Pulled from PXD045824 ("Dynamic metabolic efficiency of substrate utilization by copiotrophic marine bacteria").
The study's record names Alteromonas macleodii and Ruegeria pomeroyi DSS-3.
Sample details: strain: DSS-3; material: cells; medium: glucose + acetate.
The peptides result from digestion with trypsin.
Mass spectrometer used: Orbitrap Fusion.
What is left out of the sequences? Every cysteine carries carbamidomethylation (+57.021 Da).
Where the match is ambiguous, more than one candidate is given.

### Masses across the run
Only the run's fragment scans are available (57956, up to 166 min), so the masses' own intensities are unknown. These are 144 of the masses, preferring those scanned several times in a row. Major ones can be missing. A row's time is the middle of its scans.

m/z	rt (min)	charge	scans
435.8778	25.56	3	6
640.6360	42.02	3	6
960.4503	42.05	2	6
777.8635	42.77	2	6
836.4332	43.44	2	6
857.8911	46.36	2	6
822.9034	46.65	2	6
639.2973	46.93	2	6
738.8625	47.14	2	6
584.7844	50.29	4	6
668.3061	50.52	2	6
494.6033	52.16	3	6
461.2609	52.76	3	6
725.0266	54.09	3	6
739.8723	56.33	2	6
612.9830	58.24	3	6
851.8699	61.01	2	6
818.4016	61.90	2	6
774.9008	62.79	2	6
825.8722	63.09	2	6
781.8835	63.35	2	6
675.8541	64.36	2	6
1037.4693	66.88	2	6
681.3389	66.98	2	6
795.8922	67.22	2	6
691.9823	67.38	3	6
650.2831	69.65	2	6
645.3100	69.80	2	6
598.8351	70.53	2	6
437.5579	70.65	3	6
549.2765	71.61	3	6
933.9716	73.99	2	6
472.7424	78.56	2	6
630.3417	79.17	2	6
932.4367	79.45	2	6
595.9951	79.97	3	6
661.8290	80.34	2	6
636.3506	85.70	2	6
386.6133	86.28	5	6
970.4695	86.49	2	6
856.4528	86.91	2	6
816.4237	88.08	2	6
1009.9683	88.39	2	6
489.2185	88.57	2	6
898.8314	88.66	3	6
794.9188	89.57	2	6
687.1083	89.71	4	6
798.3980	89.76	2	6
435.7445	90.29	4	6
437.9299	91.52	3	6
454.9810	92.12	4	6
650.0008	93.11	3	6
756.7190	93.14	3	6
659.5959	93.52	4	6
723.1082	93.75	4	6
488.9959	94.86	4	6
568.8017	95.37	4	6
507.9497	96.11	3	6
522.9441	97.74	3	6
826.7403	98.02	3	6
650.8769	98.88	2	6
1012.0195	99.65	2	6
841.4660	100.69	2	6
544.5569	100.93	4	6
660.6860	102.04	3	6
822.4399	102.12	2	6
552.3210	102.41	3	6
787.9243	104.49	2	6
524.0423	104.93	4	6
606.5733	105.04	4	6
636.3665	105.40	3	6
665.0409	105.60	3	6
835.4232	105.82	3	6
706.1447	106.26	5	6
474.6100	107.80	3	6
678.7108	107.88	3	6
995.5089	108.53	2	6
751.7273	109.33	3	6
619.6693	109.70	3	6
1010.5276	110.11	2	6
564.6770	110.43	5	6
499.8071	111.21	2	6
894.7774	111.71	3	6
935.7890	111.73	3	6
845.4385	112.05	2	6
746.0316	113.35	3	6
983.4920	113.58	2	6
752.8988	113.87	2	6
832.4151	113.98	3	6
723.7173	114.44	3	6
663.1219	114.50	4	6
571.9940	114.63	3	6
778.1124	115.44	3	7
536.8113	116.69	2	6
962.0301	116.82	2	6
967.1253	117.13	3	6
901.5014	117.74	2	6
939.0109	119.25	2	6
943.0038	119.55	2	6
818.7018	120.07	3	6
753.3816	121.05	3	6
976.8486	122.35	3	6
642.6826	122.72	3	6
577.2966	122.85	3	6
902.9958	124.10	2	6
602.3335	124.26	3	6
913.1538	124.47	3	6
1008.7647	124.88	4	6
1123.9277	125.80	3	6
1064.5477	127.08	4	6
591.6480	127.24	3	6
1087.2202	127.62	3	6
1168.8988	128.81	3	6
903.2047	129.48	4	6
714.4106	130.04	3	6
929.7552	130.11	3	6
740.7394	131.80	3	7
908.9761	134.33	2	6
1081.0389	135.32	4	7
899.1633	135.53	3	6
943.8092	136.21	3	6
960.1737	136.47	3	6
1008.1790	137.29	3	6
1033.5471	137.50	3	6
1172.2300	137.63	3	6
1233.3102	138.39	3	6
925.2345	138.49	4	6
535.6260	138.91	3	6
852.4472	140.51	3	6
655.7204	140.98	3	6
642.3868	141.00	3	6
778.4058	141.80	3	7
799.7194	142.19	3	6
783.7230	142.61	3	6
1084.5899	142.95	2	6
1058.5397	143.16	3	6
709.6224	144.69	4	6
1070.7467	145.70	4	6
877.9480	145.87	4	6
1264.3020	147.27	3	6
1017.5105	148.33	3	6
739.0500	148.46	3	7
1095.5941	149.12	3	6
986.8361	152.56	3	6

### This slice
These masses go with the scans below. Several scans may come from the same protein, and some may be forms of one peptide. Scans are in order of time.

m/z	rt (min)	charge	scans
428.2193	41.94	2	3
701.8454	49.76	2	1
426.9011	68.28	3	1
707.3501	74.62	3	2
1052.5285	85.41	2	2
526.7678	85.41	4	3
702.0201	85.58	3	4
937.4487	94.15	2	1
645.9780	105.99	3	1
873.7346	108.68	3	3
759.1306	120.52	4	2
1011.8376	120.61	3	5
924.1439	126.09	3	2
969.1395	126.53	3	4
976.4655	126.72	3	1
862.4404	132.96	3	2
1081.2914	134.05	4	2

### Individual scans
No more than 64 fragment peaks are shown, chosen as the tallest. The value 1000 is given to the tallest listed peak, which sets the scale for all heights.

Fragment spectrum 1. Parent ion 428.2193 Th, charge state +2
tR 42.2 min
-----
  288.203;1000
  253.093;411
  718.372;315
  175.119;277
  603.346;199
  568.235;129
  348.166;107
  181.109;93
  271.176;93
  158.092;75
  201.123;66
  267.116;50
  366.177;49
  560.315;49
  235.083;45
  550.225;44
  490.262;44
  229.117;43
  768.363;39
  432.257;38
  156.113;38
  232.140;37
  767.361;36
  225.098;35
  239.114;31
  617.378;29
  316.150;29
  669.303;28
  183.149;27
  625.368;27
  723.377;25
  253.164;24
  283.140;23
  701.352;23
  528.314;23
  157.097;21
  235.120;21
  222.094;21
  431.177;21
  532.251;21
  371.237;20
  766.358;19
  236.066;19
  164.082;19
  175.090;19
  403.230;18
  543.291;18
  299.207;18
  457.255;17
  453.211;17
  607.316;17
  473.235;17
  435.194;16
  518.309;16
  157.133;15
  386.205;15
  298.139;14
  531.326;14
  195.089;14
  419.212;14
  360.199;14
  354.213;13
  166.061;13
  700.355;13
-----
Fragment annotation: 175.119 is y_1, 288.203 is y_2, 403.230 is y_3, 490.262 is y_4, 603.346 is y_5, 718.372 is y_6, 253.093 is b_2, 366.177 is b_3, 453.211 is b_4, 568.235 is b_5, 158.092 is y_1-NH3, 271.176 is y_2-NH3, 386.205 is y_3-NH3, 473.235 is y_4-NH3, 701.352 is y_6-NH3, 235.083 is b_2-H2O, 348.166 is b_3-H2O, 435.194 is b_4-H2O, 550.225 is b_5-H2O, 225.098 is a_2, 419.212 is precursor-H2O²⁺, 201.123 is internal LS, 229.117 is internal DL, 298.139 is internal DLS-H2O, 316.150 is internal DLS, 431.177 is internal DLSD
Proposed sequence: HDLSDLR
Reliability: 0.99
Protein: Acetyl-coenzyme A synthetase (acs, Q5LSF5)

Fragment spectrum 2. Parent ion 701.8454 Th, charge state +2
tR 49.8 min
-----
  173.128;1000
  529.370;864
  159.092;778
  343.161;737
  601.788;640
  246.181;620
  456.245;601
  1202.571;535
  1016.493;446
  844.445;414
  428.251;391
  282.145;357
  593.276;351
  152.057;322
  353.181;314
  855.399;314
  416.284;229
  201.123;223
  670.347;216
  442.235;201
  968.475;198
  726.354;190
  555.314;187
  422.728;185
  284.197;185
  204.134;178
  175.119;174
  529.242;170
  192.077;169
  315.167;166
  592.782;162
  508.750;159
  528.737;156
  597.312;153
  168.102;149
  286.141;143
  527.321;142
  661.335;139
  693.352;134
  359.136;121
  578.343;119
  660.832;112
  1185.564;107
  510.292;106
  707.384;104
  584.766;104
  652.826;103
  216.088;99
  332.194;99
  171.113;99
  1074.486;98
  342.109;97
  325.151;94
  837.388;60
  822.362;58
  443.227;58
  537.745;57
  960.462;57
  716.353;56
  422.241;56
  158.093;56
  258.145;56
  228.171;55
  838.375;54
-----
Fragment annotation: 422.241 is y_3, 578.343 is y_4, 707.384 is y_5, 844.445 is y_6, 422.728 is y_6²⁺, 1016.493 is y_8, 508.750 is y_8²⁺, 1202.571 is y_9, 601.788 is y_9²⁺, 201.123 is b_2, 258.145 is y_2-NH3, 592.782 is y_9-H2O²⁺, 593.276 is y_9-NH3²⁺, 173.128 is a_2, 359.136 is internal WGD, 159.092 is imm W
Proposed sequence: TVWGDHERFQK
Reliability: 0.99
Protein: Acetyl-coenzyme A synthetase (acs, Q5LSF5)

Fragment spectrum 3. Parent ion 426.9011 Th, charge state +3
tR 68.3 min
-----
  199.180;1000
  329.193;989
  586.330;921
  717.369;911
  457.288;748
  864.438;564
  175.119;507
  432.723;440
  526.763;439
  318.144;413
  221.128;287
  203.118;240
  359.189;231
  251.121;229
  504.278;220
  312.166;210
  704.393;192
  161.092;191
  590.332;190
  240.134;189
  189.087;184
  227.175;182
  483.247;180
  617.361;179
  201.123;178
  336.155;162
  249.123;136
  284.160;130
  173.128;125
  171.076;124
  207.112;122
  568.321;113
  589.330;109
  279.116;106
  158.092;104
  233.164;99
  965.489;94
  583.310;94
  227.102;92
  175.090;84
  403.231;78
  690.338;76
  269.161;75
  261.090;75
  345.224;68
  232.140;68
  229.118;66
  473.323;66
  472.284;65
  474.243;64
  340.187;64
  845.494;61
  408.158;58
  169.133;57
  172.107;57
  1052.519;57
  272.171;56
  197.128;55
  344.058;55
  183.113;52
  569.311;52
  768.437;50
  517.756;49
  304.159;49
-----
Fragment annotation: 175.119 is y_1, 232.140 is y_2, 329.193 is y_3, 457.288 is y_4, 586.330 is y_5, 717.369 is y_6, 359.189 is y_6²⁺, 864.438 is y_7, 432.723 is y_7²⁺, 965.489 is y_8, 483.247 is y_8²⁺, 1052.519 is y_9, 526.763 is y_9²⁺, 583.310 is y_10²⁺, 227.175 is b_2, 158.092 is y_1-NH3, 312.166 is y_3-NH3, 568.321 is y_5-H2O, 474.243 is y_8-H2O²⁺, 517.756 is y_9-H2O²⁺, 199.180 is a_2, 161.092 is internal ST-CO, 171.076 is internal ST-H2O, 173.128 is internal LS-CO, 183.113 is internal LS-H2O, 189.087 is internal ST, 201.123 is internal LS, 221.128 is internal TF-CO, 249.123 is internal TF, 251.121 is internal FM-CO, 261.090 is internal ME, 279.116 is internal FM, 318.144 is internal STF-H2O, 336.155 is internal STF, 408.158 is internal FME
Proposed sequence: LLSTFMEKPGR
Reliability: 0.99
Protein: Phosphate regulon transcriptional regulatory protein PhoB (phoB, Q5LS17)

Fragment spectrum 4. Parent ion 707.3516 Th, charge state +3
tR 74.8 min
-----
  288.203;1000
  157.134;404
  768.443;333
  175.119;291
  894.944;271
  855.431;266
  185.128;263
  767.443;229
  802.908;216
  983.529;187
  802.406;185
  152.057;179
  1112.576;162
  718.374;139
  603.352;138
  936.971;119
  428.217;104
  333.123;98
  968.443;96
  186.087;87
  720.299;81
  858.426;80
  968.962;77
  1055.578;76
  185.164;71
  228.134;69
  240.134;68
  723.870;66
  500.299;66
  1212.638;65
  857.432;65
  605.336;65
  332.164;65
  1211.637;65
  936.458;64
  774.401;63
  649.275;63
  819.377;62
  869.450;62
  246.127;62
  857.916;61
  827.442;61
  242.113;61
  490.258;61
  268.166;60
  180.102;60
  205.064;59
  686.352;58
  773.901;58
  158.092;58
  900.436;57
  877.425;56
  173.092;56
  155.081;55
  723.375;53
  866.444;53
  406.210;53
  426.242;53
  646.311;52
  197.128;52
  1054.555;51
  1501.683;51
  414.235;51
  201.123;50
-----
Against scan 1, this peptide measures about 1264.61 Da heavier. Recurring here: that scan's y_1, y_2, y_4, y_5 and y_6.
Fragment annotation: 175.119 is y_1, 288.203 is y_2, 490.258 is y_4, 603.352 is y_5, 718.374 is y_6, 855.431 is y_7, 428.217 is y_7²⁺, 983.529 is y_8, 1112.576 is y_9, 1211.637 is y_10, 723.375 is y_12²⁺, 773.901 is y_13²⁺, 802.406 is y_14²⁺, 866.444 is y_15²⁺, 894.944 is y_16²⁺, 185.128 is b_2, 332.164 is b_3, 158.092 is y_1-NH3, 857.432 is y_15-H2O²⁺, 857.916 is y_15-NH3²⁺, 268.166 is b_3-CH4SO, 157.134 is a_2, 186.087 is internal GQ, 201.123 is internal LS, 205.064 is internal M(ox)G, 333.123 is internal M(ox)GQ, 723.870 is y_12²⁺ isotope, 774.401 is y_13²⁺ isotope, 802.908 is y_14²⁺ isotope, 1212.638 is y_10 isotope
Proposed sequence: ALM(ox)GQGTSFVEKHDLSDLR
Reliability: 0.99
Protein: Acetyl-coenzyme A synthetase (acs, Q5LSF5)

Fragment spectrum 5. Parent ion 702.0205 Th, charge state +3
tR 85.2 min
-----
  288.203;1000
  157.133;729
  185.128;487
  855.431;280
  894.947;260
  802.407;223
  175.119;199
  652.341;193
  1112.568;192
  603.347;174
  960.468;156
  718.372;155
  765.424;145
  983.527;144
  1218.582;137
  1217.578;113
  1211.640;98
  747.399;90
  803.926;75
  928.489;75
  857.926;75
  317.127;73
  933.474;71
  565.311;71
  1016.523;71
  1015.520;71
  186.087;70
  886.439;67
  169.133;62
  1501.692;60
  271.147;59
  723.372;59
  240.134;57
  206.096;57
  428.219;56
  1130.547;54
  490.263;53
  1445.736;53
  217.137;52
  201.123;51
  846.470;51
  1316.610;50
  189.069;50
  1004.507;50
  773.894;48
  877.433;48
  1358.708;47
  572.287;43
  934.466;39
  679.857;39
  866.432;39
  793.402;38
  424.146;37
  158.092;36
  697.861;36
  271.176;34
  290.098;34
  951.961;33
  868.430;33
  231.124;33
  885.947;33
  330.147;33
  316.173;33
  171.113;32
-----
Compared with scan 4, the neutral mass is about 15.99 Da lighter. Shared peaks include scan 4's y_8, y_9, y_10, y_12²⁺, y_13²⁺, y_14²⁺, y_15²⁺ and y_16²⁺. Shifted by that mass: that scan's b_3 to 316.173.
Fragment annotation: 175.119 is y_1, 288.203 is y_2, 490.263 is y_4, 603.347 is y_5, 718.372 is y_6, 855.431 is y_7, 428.219 is y_7²⁺, 983.527 is y_8, 1112.568 is y_9, 1211.640 is y_10, 1358.708 is y_11, 679.857 is y_11²⁺, 1445.736 is y_12, 723.372 is y_12²⁺, 773.894 is y_13²⁺, 802.407 is y_14²⁺, 866.432 is y_15²⁺, 894.947 is y_16²⁺, 960.468 is y_17²⁺, 185.128 is b_2, 316.173 is b_3, 158.092 is y_1-NH3, 271.176 is y_2-NH3, 793.402 is y_14-H2O²⁺, 857.926 is y_15-NH3²⁺, 885.947 is y_16-H2O²⁺, 886.439 is y_16-NH3²⁺, 951.961 is y_17-NH3²⁺, 157.133 is a_2, 186.087 is internal GQ, 189.069 is internal MG, 201.123 is internal LS, 317.127 is internal MGQ
Proposed sequence: ALMGQGTSFVEKHDLSDLR
Reliability: 0.99
Protein: Acetyl-coenzyme A synthetase (acs, Q5LSF5)

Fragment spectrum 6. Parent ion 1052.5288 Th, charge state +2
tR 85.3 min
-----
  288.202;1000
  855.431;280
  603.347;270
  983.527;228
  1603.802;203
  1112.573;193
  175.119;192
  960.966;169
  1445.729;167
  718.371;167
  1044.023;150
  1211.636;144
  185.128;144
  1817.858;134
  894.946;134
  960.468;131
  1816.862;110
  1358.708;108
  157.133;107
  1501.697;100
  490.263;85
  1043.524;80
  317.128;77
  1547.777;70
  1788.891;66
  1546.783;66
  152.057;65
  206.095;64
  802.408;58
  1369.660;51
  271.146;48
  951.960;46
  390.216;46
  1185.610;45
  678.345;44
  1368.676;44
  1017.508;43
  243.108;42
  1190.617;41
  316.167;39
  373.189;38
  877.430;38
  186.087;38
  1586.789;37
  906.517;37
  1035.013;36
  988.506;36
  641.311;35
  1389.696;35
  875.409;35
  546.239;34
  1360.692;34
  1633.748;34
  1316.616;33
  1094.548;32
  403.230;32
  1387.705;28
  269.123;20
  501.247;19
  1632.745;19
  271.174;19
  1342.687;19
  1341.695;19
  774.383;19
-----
Same neutral mass as scan 5, in a different charge state and at about the same time. The peaks in common include scan 5's y_8, y_9, y_10, y_11, y_12, y_14²⁺, y_16²⁺ and y_17²⁺.
Fragment annotation: 175.119 is y_1, 288.202 is y_2, 403.230 is y_3, 490.263 is y_4, 603.347 is y_5, 718.371 is y_6, 855.431 is y_7, 983.527 is y_8, 1112.573 is y_9, 1211.636 is y_10, 1358.708 is y_11, 1445.729 is y_12, 1546.783 is y_13, 1603.802 is y_14, 802.408 is y_14²⁺, 1788.891 is y_16, 894.946 is y_16²⁺, 960.468 is y_17²⁺, 185.128 is b_2, 316.167 is b_3, 373.189 is b_4, 501.247 is b_5, 1501.697 is b_14, 1816.862 is b_17, 271.174 is y_2-NH3, 1094.548 is y_9-H2O, 1341.695 is y_11-NH3, 1586.789 is y_14-NH3, 951.960 is y_17-NH3²⁺, 641.311 is b_7-H2O, 875.409 is b_9-H2O, 1368.676 is b_13-H2O, 1369.660 is b_13-NH3, 157.133 is a_2, 1043.524 is precursor-H2O²⁺, 1044.023 is precursor-NH3²⁺, 186.087 is internal GQ, 243.108 is internal GQG, 317.128 is internal MGQ, 960.966 is y_17²⁺ isotope, 1342.687 is y_11-NH3 isotope, 1547.777 is y_13 isotope, 1817.858 is b_17 isotope
Proposed sequence: ALMGQGTSFVEKHDLSDLR
Reliability: 0.99
Protein: Acetyl-coenzyme A synthetase (acs, Q5LSF5)

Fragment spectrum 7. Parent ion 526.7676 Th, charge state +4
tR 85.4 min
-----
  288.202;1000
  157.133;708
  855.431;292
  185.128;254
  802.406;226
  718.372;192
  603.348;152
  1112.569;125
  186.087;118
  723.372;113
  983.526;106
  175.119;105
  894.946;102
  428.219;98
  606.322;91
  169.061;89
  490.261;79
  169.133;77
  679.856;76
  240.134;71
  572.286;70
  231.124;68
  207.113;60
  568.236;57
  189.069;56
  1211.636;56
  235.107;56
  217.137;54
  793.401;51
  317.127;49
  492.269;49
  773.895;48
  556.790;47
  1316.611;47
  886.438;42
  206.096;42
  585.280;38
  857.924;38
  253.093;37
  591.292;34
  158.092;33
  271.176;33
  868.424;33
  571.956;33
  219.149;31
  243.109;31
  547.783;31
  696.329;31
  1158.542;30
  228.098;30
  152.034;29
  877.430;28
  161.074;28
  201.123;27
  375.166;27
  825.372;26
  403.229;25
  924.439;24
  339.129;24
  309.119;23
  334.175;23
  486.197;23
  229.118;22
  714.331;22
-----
The same neutral mass as scan 5, at another charge and at about the same time. The peaks in common include scan 5's y_8, y_9, y_10, y_11²⁺, y_12²⁺, y_13²⁺, y_14²⁺ and y_16²⁺.
Fragment annotation: 175.119 is y_1, 288.202 is y_2, 403.229 is y_3, 490.261 is y_4, 603.348 is y_5, 718.372 is y_6, 855.431 is y_7, 428.219 is y_7²⁺, 983.526 is y_8, 492.269 is y_8²⁺, 1112.569 is y_9, 556.790 is y_9²⁺, 1211.636 is y_10, 606.322 is y_10²⁺, 679.856 is y_11²⁺, 723.372 is y_12²⁺, 773.895 is y_13²⁺, 802.406 is y_14²⁺, 894.946 is y_16²⁺, 185.128 is b_2, 158.092 is y_1-NH3, 271.176 is y_2-NH3, 547.783 is y_9-H2O²⁺, 793.401 is y_14-H2O²⁺, 857.924 is y_15-NH3²⁺, 886.438 is y_16-NH3²⁺, 157.133 is a_2, 161.074 is internal MG-CO, 186.087 is internal GQ, 189.069 is internal MG, 201.123 is internal LS, 207.113 is internal SF-CO, 229.118 is internal VE, 235.107 is internal SF, 243.109 is internal GQG, 253.093 is internal HD, 317.127 is internal MGQ, 334.175 is internal SFV
Proposed sequence: ALMGQGTSFVEKHDLSDLR
Reliability: 0.99
Protein: Acetyl-coenzyme A synthetase (acs, Q5LSF5)

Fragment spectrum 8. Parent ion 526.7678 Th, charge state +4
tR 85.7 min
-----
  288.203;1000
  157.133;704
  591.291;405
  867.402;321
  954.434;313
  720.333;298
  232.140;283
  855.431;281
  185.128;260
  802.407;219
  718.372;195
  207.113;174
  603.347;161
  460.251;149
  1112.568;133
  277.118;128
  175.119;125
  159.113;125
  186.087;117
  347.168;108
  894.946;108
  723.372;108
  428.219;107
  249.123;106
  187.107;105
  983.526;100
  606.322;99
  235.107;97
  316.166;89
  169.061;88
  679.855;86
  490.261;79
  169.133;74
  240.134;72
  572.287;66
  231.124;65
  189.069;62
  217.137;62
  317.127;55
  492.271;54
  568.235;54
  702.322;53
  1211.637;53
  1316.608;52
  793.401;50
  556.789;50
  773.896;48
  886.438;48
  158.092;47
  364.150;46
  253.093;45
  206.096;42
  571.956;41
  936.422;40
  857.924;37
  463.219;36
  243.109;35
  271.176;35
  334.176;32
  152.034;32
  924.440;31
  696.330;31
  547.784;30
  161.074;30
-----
Same precursor as scan 7 and at about the same time. The peaks in common include scan 7's y_9²⁺, y_10, y_10²⁺, y_11²⁺, y_12²⁺, y_13²⁺, y_14²⁺ and y_16²⁺.
Fragment annotation: 175.119 is y_1, 288.203 is y_2, 490.261 is y_4, 603.347 is y_5, 718.372 is y_6, 855.431 is y_7, 428.219 is y_7²⁺, 983.526 is y_8, 492.271 is y_8²⁺, 1112.568 is y_9, 556.789 is y_9²⁺, 1211.637 is y_10, 606.322 is y_10²⁺, 679.855 is y_11²⁺, 723.372 is y_12²⁺, 773.896 is y_13²⁺, 802.407 is y_14²⁺, 894.946 is y_16²⁺, 185.128 is b_2, 316.166 is b_3, 158.092 is y_1-NH3, 271.176 is y_2-NH3, 547.784 is y_9-H2O²⁺, 793.401 is y_14-H2O²⁺, 857.924 is y_15-NH3²⁺, 886.438 is y_16-NH3²⁺, 157.133 is a_2, 161.074 is internal MG-CO, 186.087 is internal GQ, 189.069 is internal MG, 207.113 is internal SF-CO, 235.107 is internal SF, 243.109 is internal GQG, 253.093 is internal HD, 317.127 is internal MGQ
Proposed sequence: ALMGQGTSFVEKHDLSDLR
Reliability: 0.99
Protein: Acetyl-coenzyme A synthetase (acs, Q5LSF5)
Probable second peptide in the scan: VSFEMLDGR/2 at m/z 527.26, with 187.107 is b_2, 232.140 is y_2, 334.176 is b_3, 347.168 is y_3, 460.251 is y_4, 463.219 is b_4, 591.291 is y_5, 720.333 is y_6, 867.402 is y_7, 954.434 is y_8

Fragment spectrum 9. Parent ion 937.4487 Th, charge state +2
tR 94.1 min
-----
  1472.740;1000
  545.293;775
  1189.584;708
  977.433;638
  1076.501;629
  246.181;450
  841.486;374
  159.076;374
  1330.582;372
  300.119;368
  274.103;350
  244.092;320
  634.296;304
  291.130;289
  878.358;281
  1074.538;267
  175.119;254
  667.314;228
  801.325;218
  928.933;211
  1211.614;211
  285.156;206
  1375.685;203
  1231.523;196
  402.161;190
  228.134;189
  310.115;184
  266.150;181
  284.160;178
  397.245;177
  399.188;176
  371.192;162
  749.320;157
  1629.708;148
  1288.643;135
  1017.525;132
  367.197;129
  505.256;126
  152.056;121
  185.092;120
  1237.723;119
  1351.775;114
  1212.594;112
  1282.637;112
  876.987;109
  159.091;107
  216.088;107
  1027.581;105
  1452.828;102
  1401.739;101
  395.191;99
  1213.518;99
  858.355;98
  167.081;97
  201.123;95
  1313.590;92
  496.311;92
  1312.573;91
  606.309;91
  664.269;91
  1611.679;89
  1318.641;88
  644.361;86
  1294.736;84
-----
Fragment annotation: 175.119 is y_1, 505.256 is y_4, 634.296 is y_5, 749.320 is y_6, 878.358 is y_7, 977.433 is y_8, 1076.501 is y_9, 1189.584 is y_10, 1288.643 is y_11, 1375.685 is y_12, 1472.740 is y_13, 159.076 is b_2, 274.103 is b_3, 402.161 is b_4, 928.933 is precursor-NH3²⁺, 167.081 is internal PS-H2O, 185.092 is internal PS, 244.092 is internal DQ, 266.150 is internal PSV-H2O, 284.160 is internal PSV, 397.245 is internal PSVL, 496.311 is internal PSVLV
Proposed sequence: SADQPSVLVVEDEMAQR
Reliability: 0.99
Protein: Phosphate regulon transcriptional regulatory protein PhoB (phoB, Q5LS17)
Probable second peptide in the scan: EGYGWAHGPFEVPSDVK/2 at m/z 937.94, with 246.181 is y_2, 545.293 is y_5, 644.361 is y_6, 664.269 is b_6, 801.325 is b_7, 858.355 is b_8, 1017.525 is y_9, 1074.538 is y_10, 1282.637 is y_12, 1330.582 is b_12

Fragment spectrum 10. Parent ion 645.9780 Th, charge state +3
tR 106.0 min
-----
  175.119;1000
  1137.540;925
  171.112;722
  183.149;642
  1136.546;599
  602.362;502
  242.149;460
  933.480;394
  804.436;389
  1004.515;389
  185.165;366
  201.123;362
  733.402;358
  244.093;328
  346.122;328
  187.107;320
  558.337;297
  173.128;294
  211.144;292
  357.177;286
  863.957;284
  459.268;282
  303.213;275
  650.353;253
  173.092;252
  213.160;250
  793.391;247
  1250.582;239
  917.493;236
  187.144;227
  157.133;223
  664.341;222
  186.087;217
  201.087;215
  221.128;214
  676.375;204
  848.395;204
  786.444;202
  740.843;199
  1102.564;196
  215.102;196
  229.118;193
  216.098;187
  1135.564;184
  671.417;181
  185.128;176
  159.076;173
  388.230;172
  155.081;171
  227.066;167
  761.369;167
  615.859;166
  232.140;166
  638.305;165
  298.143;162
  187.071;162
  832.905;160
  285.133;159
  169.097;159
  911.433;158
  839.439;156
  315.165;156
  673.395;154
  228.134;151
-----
Fragment annotation: no ion series assigned
Proposed sequence: unidentified

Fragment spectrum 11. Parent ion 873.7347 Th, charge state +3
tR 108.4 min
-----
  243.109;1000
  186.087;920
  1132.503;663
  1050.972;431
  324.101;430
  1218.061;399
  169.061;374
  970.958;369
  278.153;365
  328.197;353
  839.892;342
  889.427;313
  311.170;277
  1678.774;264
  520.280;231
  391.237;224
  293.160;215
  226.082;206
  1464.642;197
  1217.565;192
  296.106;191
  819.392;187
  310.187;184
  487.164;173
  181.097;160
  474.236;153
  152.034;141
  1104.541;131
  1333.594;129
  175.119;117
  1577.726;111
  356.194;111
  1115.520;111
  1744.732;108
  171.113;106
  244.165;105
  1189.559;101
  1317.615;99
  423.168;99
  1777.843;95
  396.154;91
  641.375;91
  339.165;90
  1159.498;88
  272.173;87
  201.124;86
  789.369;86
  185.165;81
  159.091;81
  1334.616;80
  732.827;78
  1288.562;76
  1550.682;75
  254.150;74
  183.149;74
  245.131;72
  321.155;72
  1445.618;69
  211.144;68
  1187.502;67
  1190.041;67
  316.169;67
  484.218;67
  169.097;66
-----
Fragment annotation: 278.153 is y_2, 391.237 is y_3, 520.280 is y_4, 819.392 is y_7, 1104.541 is y_9, 1333.594 is y_11, 1464.642 is y_12, 732.827 is y_12²⁺, 1577.726 is y_13, 789.369 is y_13²⁺, 1678.774 is y_14, 839.892 is y_14²⁺, 1777.843 is y_15, 889.427 is y_15²⁺, 970.958 is y_16²⁺, 1050.972 is y_17²⁺, 1132.503 is y_18²⁺, 1217.565 is y_20²⁺, 186.087 is b_2, 243.109 is b_3, 356.194 is b_4, 169.061 is b_2-NH3, 226.082 is b_3-NH3, 339.165 is b_4-NH3, 328.197 is a_4, 171.113 is internal GI, 201.124 is internal VT, 245.131 is internal LM, 296.106 is internal YC-CO, 324.101 is internal YC, 423.168 is internal CYV, 487.164 is internal YCY, 1218.061 is y_20²⁺ isotope
Proposed sequence: GQGIYCYVTLMNDREPSDELMK
Reliability: 0.99
Protein: Acetyl-coenzyme A synthetase (acs, Q5LSF5)

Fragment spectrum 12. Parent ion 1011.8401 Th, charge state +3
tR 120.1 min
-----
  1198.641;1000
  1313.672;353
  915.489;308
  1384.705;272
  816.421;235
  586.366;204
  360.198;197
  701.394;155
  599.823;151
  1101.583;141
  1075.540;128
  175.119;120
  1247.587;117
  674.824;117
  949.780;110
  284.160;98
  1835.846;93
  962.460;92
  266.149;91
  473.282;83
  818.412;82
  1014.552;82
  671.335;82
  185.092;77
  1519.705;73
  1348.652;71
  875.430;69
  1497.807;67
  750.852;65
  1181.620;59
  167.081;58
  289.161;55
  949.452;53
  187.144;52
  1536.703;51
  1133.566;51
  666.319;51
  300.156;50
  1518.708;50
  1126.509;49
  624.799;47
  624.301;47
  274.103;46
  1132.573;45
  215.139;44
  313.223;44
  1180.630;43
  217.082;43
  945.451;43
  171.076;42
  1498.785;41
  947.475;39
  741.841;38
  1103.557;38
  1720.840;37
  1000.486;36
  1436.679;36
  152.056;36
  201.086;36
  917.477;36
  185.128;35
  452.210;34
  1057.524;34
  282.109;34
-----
Fragment annotation: 175.119 is y_1, 289.161 is y_2, 360.198 is y_3, 473.282 is y_4, 586.366 is y_5, 701.394 is y_6, 816.421 is y_7, 915.489 is y_8, 1014.552 is y_9, 1101.583 is y_10, 1198.641 is y_11, 599.823 is y_11²⁺, 1313.672 is y_12, 1384.705 is y_13, 1497.807 is y_14, 313.223 is b_3, 671.335 is b_6, 818.412 is b_7, 875.430 is b_8, 962.460 is b_9, 1075.540 is b_10, 1132.573 is b_11, 1247.587 is b_12, 624.301 is b_12²⁺, 1348.652 is b_13, 674.824 is b_13²⁺, 1536.703 is b_15, 1720.840 is b_17, 1835.846 is b_18, 1180.630 is y_11-H2O, 1181.620 is y_11-NH3, 1057.524 is b_10-H2O, 666.319 is b_13-NH3²⁺, 1518.708 is b_15-H2O, 1519.705 is b_15-NH3, 167.081 is internal PS-H2O, 185.092 is internal PS, 185.128 is internal IA, 187.144 is internal TL-CO, 201.086 is internal AE, 215.139 is internal TL, 217.082 is internal DT, 266.149 is internal PSV-H2O, 274.103 is internal GDT, 284.160 is internal PSV, 300.156 is internal LAD, 624.799 is b_12²⁺ isotope
Proposed sequence: KIAENDFGSLGDTSTLADPSVVDDLIANR
Reliability: 0.99
Protein: Acetyl-coenzyme A synthetase (acs, Q5LSF5)

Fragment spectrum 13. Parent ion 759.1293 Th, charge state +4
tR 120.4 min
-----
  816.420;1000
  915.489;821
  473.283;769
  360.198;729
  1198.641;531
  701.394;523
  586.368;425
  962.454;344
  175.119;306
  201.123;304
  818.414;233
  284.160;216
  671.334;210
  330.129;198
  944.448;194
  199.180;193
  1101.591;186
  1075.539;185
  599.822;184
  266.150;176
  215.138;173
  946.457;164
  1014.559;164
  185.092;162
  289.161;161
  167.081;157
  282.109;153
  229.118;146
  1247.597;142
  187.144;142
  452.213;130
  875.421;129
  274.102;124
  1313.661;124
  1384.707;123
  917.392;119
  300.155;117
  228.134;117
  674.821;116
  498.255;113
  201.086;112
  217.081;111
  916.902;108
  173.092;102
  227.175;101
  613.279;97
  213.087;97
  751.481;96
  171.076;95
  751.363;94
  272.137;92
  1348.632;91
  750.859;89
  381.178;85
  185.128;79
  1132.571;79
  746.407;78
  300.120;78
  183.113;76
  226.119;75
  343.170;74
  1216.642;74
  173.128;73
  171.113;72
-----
The same neutral mass as scan 12, at another charge and at about the same time. Shared peaks include that scan's y_7, y_8, y_9, y_10, y_11, y_11²⁺, y_12 and y_13.
Fragment annotation: 175.119 is y_1, 289.161 is y_2, 360.198 is y_3, 473.283 is y_4, 586.368 is y_5, 701.394 is y_6, 816.420 is y_7, 915.489 is y_8, 1014.559 is y_9, 1101.591 is y_10, 1198.641 is y_11, 599.822 is y_11²⁺, 1313.661 is y_12, 1384.707 is y_13, 671.334 is b_6, 818.414 is b_7, 875.421 is b_8, 962.454 is b_9, 1075.539 is b_10, 1132.571 is b_11, 1247.597 is b_12, 1348.632 is b_13, 674.821 is b_13²⁺, 272.137 is y_2-NH3, 343.170 is y_3-NH3, 944.448 is b_9-H2O, 167.081 is internal PS-H2O, 171.113 is internal LG, 173.092 is internal AE-CO, 173.128 is internal SL-CO, 183.113 is internal SL-H2O, 185.092 is internal PS, 185.128 is internal IA, 187.144 is internal TL-CO, 199.180 is internal LI-CO, 201.086 is internal AE, 201.123 is internal SL, 213.087 is internal DP, 215.138 is internal TL, 217.081 is internal DT, 227.175 is internal LI, 229.118 is internal DL, 266.150 is internal PSV-H2O, 274.102 is internal GDT, 282.109 is internal DPS-H2O, 284.160 is internal PSV, 300.120 is internal DPS, 300.155 is internal LAD, 330.129 is internal VDD, 498.255 is internal PSVVD, 613.279 is internal PSVVDD
Proposed sequence: KIAENDFGSLGDTSTLADPSVVDDLIANR
Reliability: 0.99
Protein: Acetyl-coenzyme A synthetase (acs, Q5LSF5)

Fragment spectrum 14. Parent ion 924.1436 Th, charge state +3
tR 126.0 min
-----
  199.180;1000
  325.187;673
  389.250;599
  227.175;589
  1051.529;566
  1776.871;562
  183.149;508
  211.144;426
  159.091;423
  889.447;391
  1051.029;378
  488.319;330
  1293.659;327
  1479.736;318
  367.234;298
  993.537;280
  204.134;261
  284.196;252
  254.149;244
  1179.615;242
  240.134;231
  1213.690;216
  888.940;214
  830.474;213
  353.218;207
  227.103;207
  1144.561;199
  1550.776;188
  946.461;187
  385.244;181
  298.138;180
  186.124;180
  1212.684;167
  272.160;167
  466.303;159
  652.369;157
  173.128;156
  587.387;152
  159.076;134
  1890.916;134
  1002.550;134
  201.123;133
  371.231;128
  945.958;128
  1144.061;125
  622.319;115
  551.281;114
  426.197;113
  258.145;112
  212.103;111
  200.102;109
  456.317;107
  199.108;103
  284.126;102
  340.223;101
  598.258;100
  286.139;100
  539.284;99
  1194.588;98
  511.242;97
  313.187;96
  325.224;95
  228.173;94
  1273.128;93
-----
Fragment annotation: 204.134 is y_2, 389.250 is y_4, 488.319 is y_5, 587.387 is y_6, 830.474 is y_8, 993.537 is y_9, 1179.615 is y_10, 1293.659 is y_11, 1479.736 is y_12, 1550.776 is y_13, 1776.871 is y_15, 888.940 is y_15²⁺, 1890.916 is y_16, 945.958 is y_16²⁺, 1051.029 is y_18²⁺, 1144.061 is y_20²⁺, 227.175 is b_2, 284.196 is b_3, 385.244 is b_4, 186.124 is y_2-H2O, 367.234 is b_4-H2O, 466.303 is b_5-H2O, 652.369 is b_7-H2O, 199.180 is a_2, 159.076 is internal GT, 173.128 is internal TV-CO, 183.149 is internal PI-CO, 199.108 is internal EP-CO, 201.123 is internal TV, 211.144 is internal PI, 212.103 is internal NP, 227.103 is internal EP, 240.134 is internal GTV-H2O, 254.149 is internal LGT-H2O, 258.145 is internal GTV, 272.160 is internal LGT, 284.126 is internal GEP, 286.139 is internal VGE, 298.138 is internal PEA, 325.187 is internal PIN, 371.231 is internal LGTV, 551.281 is internal PINPE, 598.258 is internal PEAWN, 622.319 is internal PINPEA, 159.091 is imm W, 889.447 is y_15²⁺ isotope, 946.461 is y_16²⁺ isotope, 1051.529 is y_18²⁺ isotope, 1144.561 is y_20²⁺ isotope
Proposed sequence: LLGTVGEPINPEAWNWYNEVVGKGK
Reliability: 0.99
Protein: Acetyl-coenzyme A synthetase (acs, Q5LSF5)

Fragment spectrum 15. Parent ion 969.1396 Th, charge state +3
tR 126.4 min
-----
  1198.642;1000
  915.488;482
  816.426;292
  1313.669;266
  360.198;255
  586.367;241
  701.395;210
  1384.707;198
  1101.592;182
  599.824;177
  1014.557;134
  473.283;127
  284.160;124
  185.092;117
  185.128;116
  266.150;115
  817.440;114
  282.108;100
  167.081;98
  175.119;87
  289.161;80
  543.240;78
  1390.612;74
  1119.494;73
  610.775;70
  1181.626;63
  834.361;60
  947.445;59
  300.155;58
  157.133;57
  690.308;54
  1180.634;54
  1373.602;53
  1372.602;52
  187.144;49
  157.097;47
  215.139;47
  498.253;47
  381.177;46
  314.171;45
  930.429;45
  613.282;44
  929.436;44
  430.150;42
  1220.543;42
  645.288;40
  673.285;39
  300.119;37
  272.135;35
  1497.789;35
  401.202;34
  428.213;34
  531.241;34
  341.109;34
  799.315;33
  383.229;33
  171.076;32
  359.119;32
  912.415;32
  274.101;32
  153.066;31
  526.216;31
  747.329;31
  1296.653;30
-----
Against scan 13, this peptide measures about 128.09 Da lighter. The peaks in common include scan 13's y_7, y_8, y_9, y_10, y_11, y_11²⁺, y_12 and y_13. Shifted by that mass: scan 13's b_6 to 543.240 (b_5 here), b_7 to 690.308 (b_6 here), b_8 to 747.329 (b_7 here), b_9 to 834.361 (b_8 here), b_10 to 947.445 (b_9 here).
Fragment annotation: 175.119 is y_1, 289.161 is y_2, 360.198 is y_3, 473.283 is y_4, 586.367 is y_5, 701.395 is y_6, 816.426 is y_7, 915.488 is y_8, 1014.557 is y_9, 1101.592 is y_10, 1198.642 is y_11, 599.824 is y_11²⁺, 1313.669 is y_12, 1384.707 is y_13, 1497.789 is y_14, 185.128 is b_2, 314.171 is b_3, 428.213 is b_4, 543.240 is b_5, 690.308 is b_6, 747.329 is b_7, 834.361 is b_8, 947.445 is b_9, 1119.494 is b_11, 1220.543 is b_12, 272.135 is y_2-NH3, 1180.634 is y_11-H2O, 1296.653 is y_12-NH3, 526.216 is b_5-NH3, 673.285 is b_6-NH3, 929.436 is b_9-H2O, 1390.612 is b_14-H2O, 157.133 is a_2, 157.097 is internal PS-CO, 167.081 is internal PS-H2O, 185.092 is internal PS, 187.144 is internal TL-CO, 215.139 is internal TL, 266.150 is internal PSV-H2O, 274.101 is internal GDT, 282.108 is internal DPS-H2O, 284.160 is internal PSV, 300.119 is internal DPS, 300.155 is internal LAD, 341.109 is internal END-H2O, 359.119 is internal END, 383.229 is internal PSVV, 401.202 is internal TLAD, 498.253 is internal PSVVD, 613.282 is internal PSVVDD
Proposed sequence: IAENDFGSLGDTSTLADPSVVDDLIANR
Reliability: 0.99
Protein: Acetyl-coenzyme A synthetase (acs, Q5LSF5)

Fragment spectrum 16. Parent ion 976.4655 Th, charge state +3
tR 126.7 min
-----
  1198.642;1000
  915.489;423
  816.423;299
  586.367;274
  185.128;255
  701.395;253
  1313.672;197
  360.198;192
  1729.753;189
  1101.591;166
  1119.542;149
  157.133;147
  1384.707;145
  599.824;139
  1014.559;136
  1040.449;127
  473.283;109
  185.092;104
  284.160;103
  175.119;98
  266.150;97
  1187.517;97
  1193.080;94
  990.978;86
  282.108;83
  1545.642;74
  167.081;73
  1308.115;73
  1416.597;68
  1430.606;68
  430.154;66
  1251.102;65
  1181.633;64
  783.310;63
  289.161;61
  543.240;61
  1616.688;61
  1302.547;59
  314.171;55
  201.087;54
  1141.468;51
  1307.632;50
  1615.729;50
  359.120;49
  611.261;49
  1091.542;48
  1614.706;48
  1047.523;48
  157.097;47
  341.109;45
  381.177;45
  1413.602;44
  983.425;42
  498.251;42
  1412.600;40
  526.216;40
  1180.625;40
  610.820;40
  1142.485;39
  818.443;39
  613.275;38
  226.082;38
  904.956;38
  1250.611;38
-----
Against scan 15, the neutral mass is about 21.98 Da heavier. Shared peaks include scan 15's y_7, y_8, y_9, y_10, y_11, y_11²⁺, y_12 and y_13. Shifted by that mass: that scan's b_11 to 1141.468.
Fragment annotation: 175.119 is y_1, 289.161 is y_2, 360.198 is y_3, 473.283 is y_4, 586.367 is y_5, 701.395 is y_6, 816.423 is y_7, 915.489 is y_8, 1014.559 is y_9, 1101.591 is y_10, 1198.642 is y_11, 599.824 is y_11²⁺, 1313.672 is y_12, 1384.707 is y_13, 990.978 is y_19²⁺, 1047.523 is y_20²⁺, 1119.542 is y_22²⁺, 1193.080 is y_23²⁺, 185.128 is b_2, 314.171 is b_3, 543.240 is b_5, 1141.468 is b_11, 1430.606 is b_14, 1729.753 is b_17, 1180.625 is y_11-H2O, 526.216 is b_5-NH3, 1412.600 is b_14-H2O, 157.133 is a_2, 157.097 is internal PS-CO, 167.081 is internal PS-H2O, 185.092 is internal PS, 201.087 is internal AE, 266.150 is internal PSV-H2O, 284.160 is internal PSV, 341.109 is internal END-H2O, 359.120 is internal END, 430.154 is internal AEND, 1413.602 is b_14-H2O isotope
Proposed sequence: IAENDFGSLGDTSTLADPSVVDDLIANR, carrying a sodium ion in place of a proton (+21.982 Da) at an undetermined site
Reliability: 0.90
Protein: Acetyl-coenzyme A synthetase (acs, Q5LSF5)

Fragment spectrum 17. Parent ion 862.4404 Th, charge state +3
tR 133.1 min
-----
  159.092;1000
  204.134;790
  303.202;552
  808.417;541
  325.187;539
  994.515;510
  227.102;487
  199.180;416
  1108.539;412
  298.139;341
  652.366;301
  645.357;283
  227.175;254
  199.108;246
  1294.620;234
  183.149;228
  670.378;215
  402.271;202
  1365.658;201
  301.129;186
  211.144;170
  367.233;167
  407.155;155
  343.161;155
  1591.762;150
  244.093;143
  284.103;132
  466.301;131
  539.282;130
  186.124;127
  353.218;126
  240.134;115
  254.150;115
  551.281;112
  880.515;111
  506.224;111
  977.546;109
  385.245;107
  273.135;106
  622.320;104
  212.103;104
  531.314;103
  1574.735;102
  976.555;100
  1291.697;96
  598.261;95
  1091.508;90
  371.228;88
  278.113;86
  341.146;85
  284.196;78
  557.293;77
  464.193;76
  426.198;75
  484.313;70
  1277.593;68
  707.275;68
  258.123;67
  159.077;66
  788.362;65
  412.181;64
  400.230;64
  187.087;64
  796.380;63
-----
Compared with scan 14, this peptide measures about 185.11 Da lighter. Shared peaks include scan 14's b_2, b_3, b_4 and y_2. Moved by the same mass: that scan's y_5 to 303.202 (y_3 here), y_6 to 402.271 (y_4 here), y_8 to 645.357 (y_6 here), y_9 to 808.417 (y_7 here), y_11 to 1108.539 (y_9 here).
Fragment annotation: 204.134 is y_2, 303.202 is y_3, 402.271 is y_4, 531.314 is y_5, 645.357 is y_6, 808.417 is y_7, 1108.539 is y_9, 1294.620 is y_10, 1365.658 is y_11, 1591.762 is y_13, 796.380 is y_13²⁺, 227.175 is b_2, 284.196 is b_3, 385.245 is b_4, 484.313 is b_5, 670.378 is b_7, 880.515 is b_9, 1291.697 is b_13, 186.124 is y_2-H2O, 1091.508 is y_9-NH3, 1277.593 is y_10-NH3, 1574.735 is y_13-NH3, 367.233 is b_4-H2O, 466.301 is b_5-H2O, 652.366 is b_7-H2O, 976.555 is b_10-H2O, 199.180 is a_2, 159.077 is internal GT, 183.149 is internal PI-CO, 199.108 is internal EP-CO, 211.144 is internal PI, 212.103 is internal NP, 227.102 is internal EP, 244.093 is internal NE, 258.123 is internal AW, 273.135 is internal WN-CO, 278.113 is internal YN, 298.139 is internal PEA, 301.129 is internal WN, 325.187 is internal PIN, 341.146 is internal NPE, 343.161 is internal NEV, 371.228 is internal LGTV, 407.155 is internal YNE, 412.181 is internal NPEA, 464.193 is internal NWY, 506.224 is internal YNEV, 551.281 is internal PINPE, 598.261 is internal PEAWN, 622.320 is internal PINPEA, 159.092 is imm W
Proposed sequence: LLGTVGEPINPEAWNWYNEVVGK
Reliability: 0.99
Protein: Acetyl-coenzyme A synthetase (acs, Q5LSF5)

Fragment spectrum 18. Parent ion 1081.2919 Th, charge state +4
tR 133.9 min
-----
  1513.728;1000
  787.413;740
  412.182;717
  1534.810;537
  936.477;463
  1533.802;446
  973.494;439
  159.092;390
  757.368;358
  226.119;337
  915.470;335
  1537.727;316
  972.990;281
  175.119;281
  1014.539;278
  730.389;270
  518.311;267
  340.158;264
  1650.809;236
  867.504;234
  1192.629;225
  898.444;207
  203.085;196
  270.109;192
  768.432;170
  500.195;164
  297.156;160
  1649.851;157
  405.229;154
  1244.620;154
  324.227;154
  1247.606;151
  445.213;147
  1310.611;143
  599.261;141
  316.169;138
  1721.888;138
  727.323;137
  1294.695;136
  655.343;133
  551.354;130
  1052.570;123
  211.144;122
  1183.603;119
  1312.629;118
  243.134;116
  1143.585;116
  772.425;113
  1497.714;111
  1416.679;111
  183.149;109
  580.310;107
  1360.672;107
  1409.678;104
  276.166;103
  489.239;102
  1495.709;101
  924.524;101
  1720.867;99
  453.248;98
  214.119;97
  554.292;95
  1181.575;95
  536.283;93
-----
Fragment annotation: no ion series assigned
Proposed sequence: no reliable match
Some peaks fit a peptide that may have been co-isolated: AMLEPILVQGIEPGGQLTTTTEVENWPGDTEVQGPDLMVR/4 at m/z 1081.04, with 175.119 is y_1, 203.085 is b_2, 316.169 is b_3, 405.229 is y_3, 445.213 is b_4, 518.311 is y_4, 730.389 is y_6, 768.432 is b_7, 787.413 is y_7, 867.504 is b_8, 915.470 is y_8, 1014.539 is y_9, 1143.585 is y_10, 1416.679 is y_13, 1513.728 is y_14

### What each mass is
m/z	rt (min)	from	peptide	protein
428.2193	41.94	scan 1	HDLSDLR	acs
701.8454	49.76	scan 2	TVWGDHERFQK	acs
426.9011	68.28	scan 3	LLSTFMEKPGR	phoB
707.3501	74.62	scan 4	ALM(ox)GQGTSFVEKHDLSDLR	acs
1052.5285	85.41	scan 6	ALMGQGTSFVEKHDLSDLR	acs
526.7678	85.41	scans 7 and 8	ALMGQGTSFVEKHDLSDLR	acs
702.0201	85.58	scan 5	ALMGQGTSFVEKHDLSDLR	acs
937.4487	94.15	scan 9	SADQPSVLVVEDEMAQR	phoB
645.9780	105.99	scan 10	unlabelled	-
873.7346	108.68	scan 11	GQGIYCYVTLMNDREPSDELMK	acs
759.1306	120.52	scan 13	KIAENDFGSLGDTSTLADPSVVDDLIANR	acs
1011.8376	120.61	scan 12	KIAENDFGSLGDTSTLADPSVVDDLIANR	acs
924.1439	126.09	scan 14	LLGTVGEPINPEAWNWYNEVVGKGK	acs
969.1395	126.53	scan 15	IAENDFGSLGDTSTLADPSVVDDLIANR	acs
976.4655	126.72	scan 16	IAENDFGSLGDTSTLADPSVVDDLIANR and a sodium ion in place of a proton (+21.982 Da), position not fixed by the fragments	acs
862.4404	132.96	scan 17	LLGTVGEPINPEAWNWYNEVVGK	acs
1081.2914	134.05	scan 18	unlabelled	-

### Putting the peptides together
- Scans 1, 2, 4, 5, 6, 7, 8, 11, 12, 13, 14, 15, 16 and 17: 8 peptides of Acetyl-coenzyme A synthetase (acs, Q5LSF5). These scans cover residues 367-410, 482-492, 562-583 and 623-651 of its 654 residues.
- Scans 3 and 9: 2 peptides of Phosphate regulon transcriptional regulatory protein PhoB (phoB, Q5LS17). These scans cover residues 2-18 and 165-175 of its 229 residues.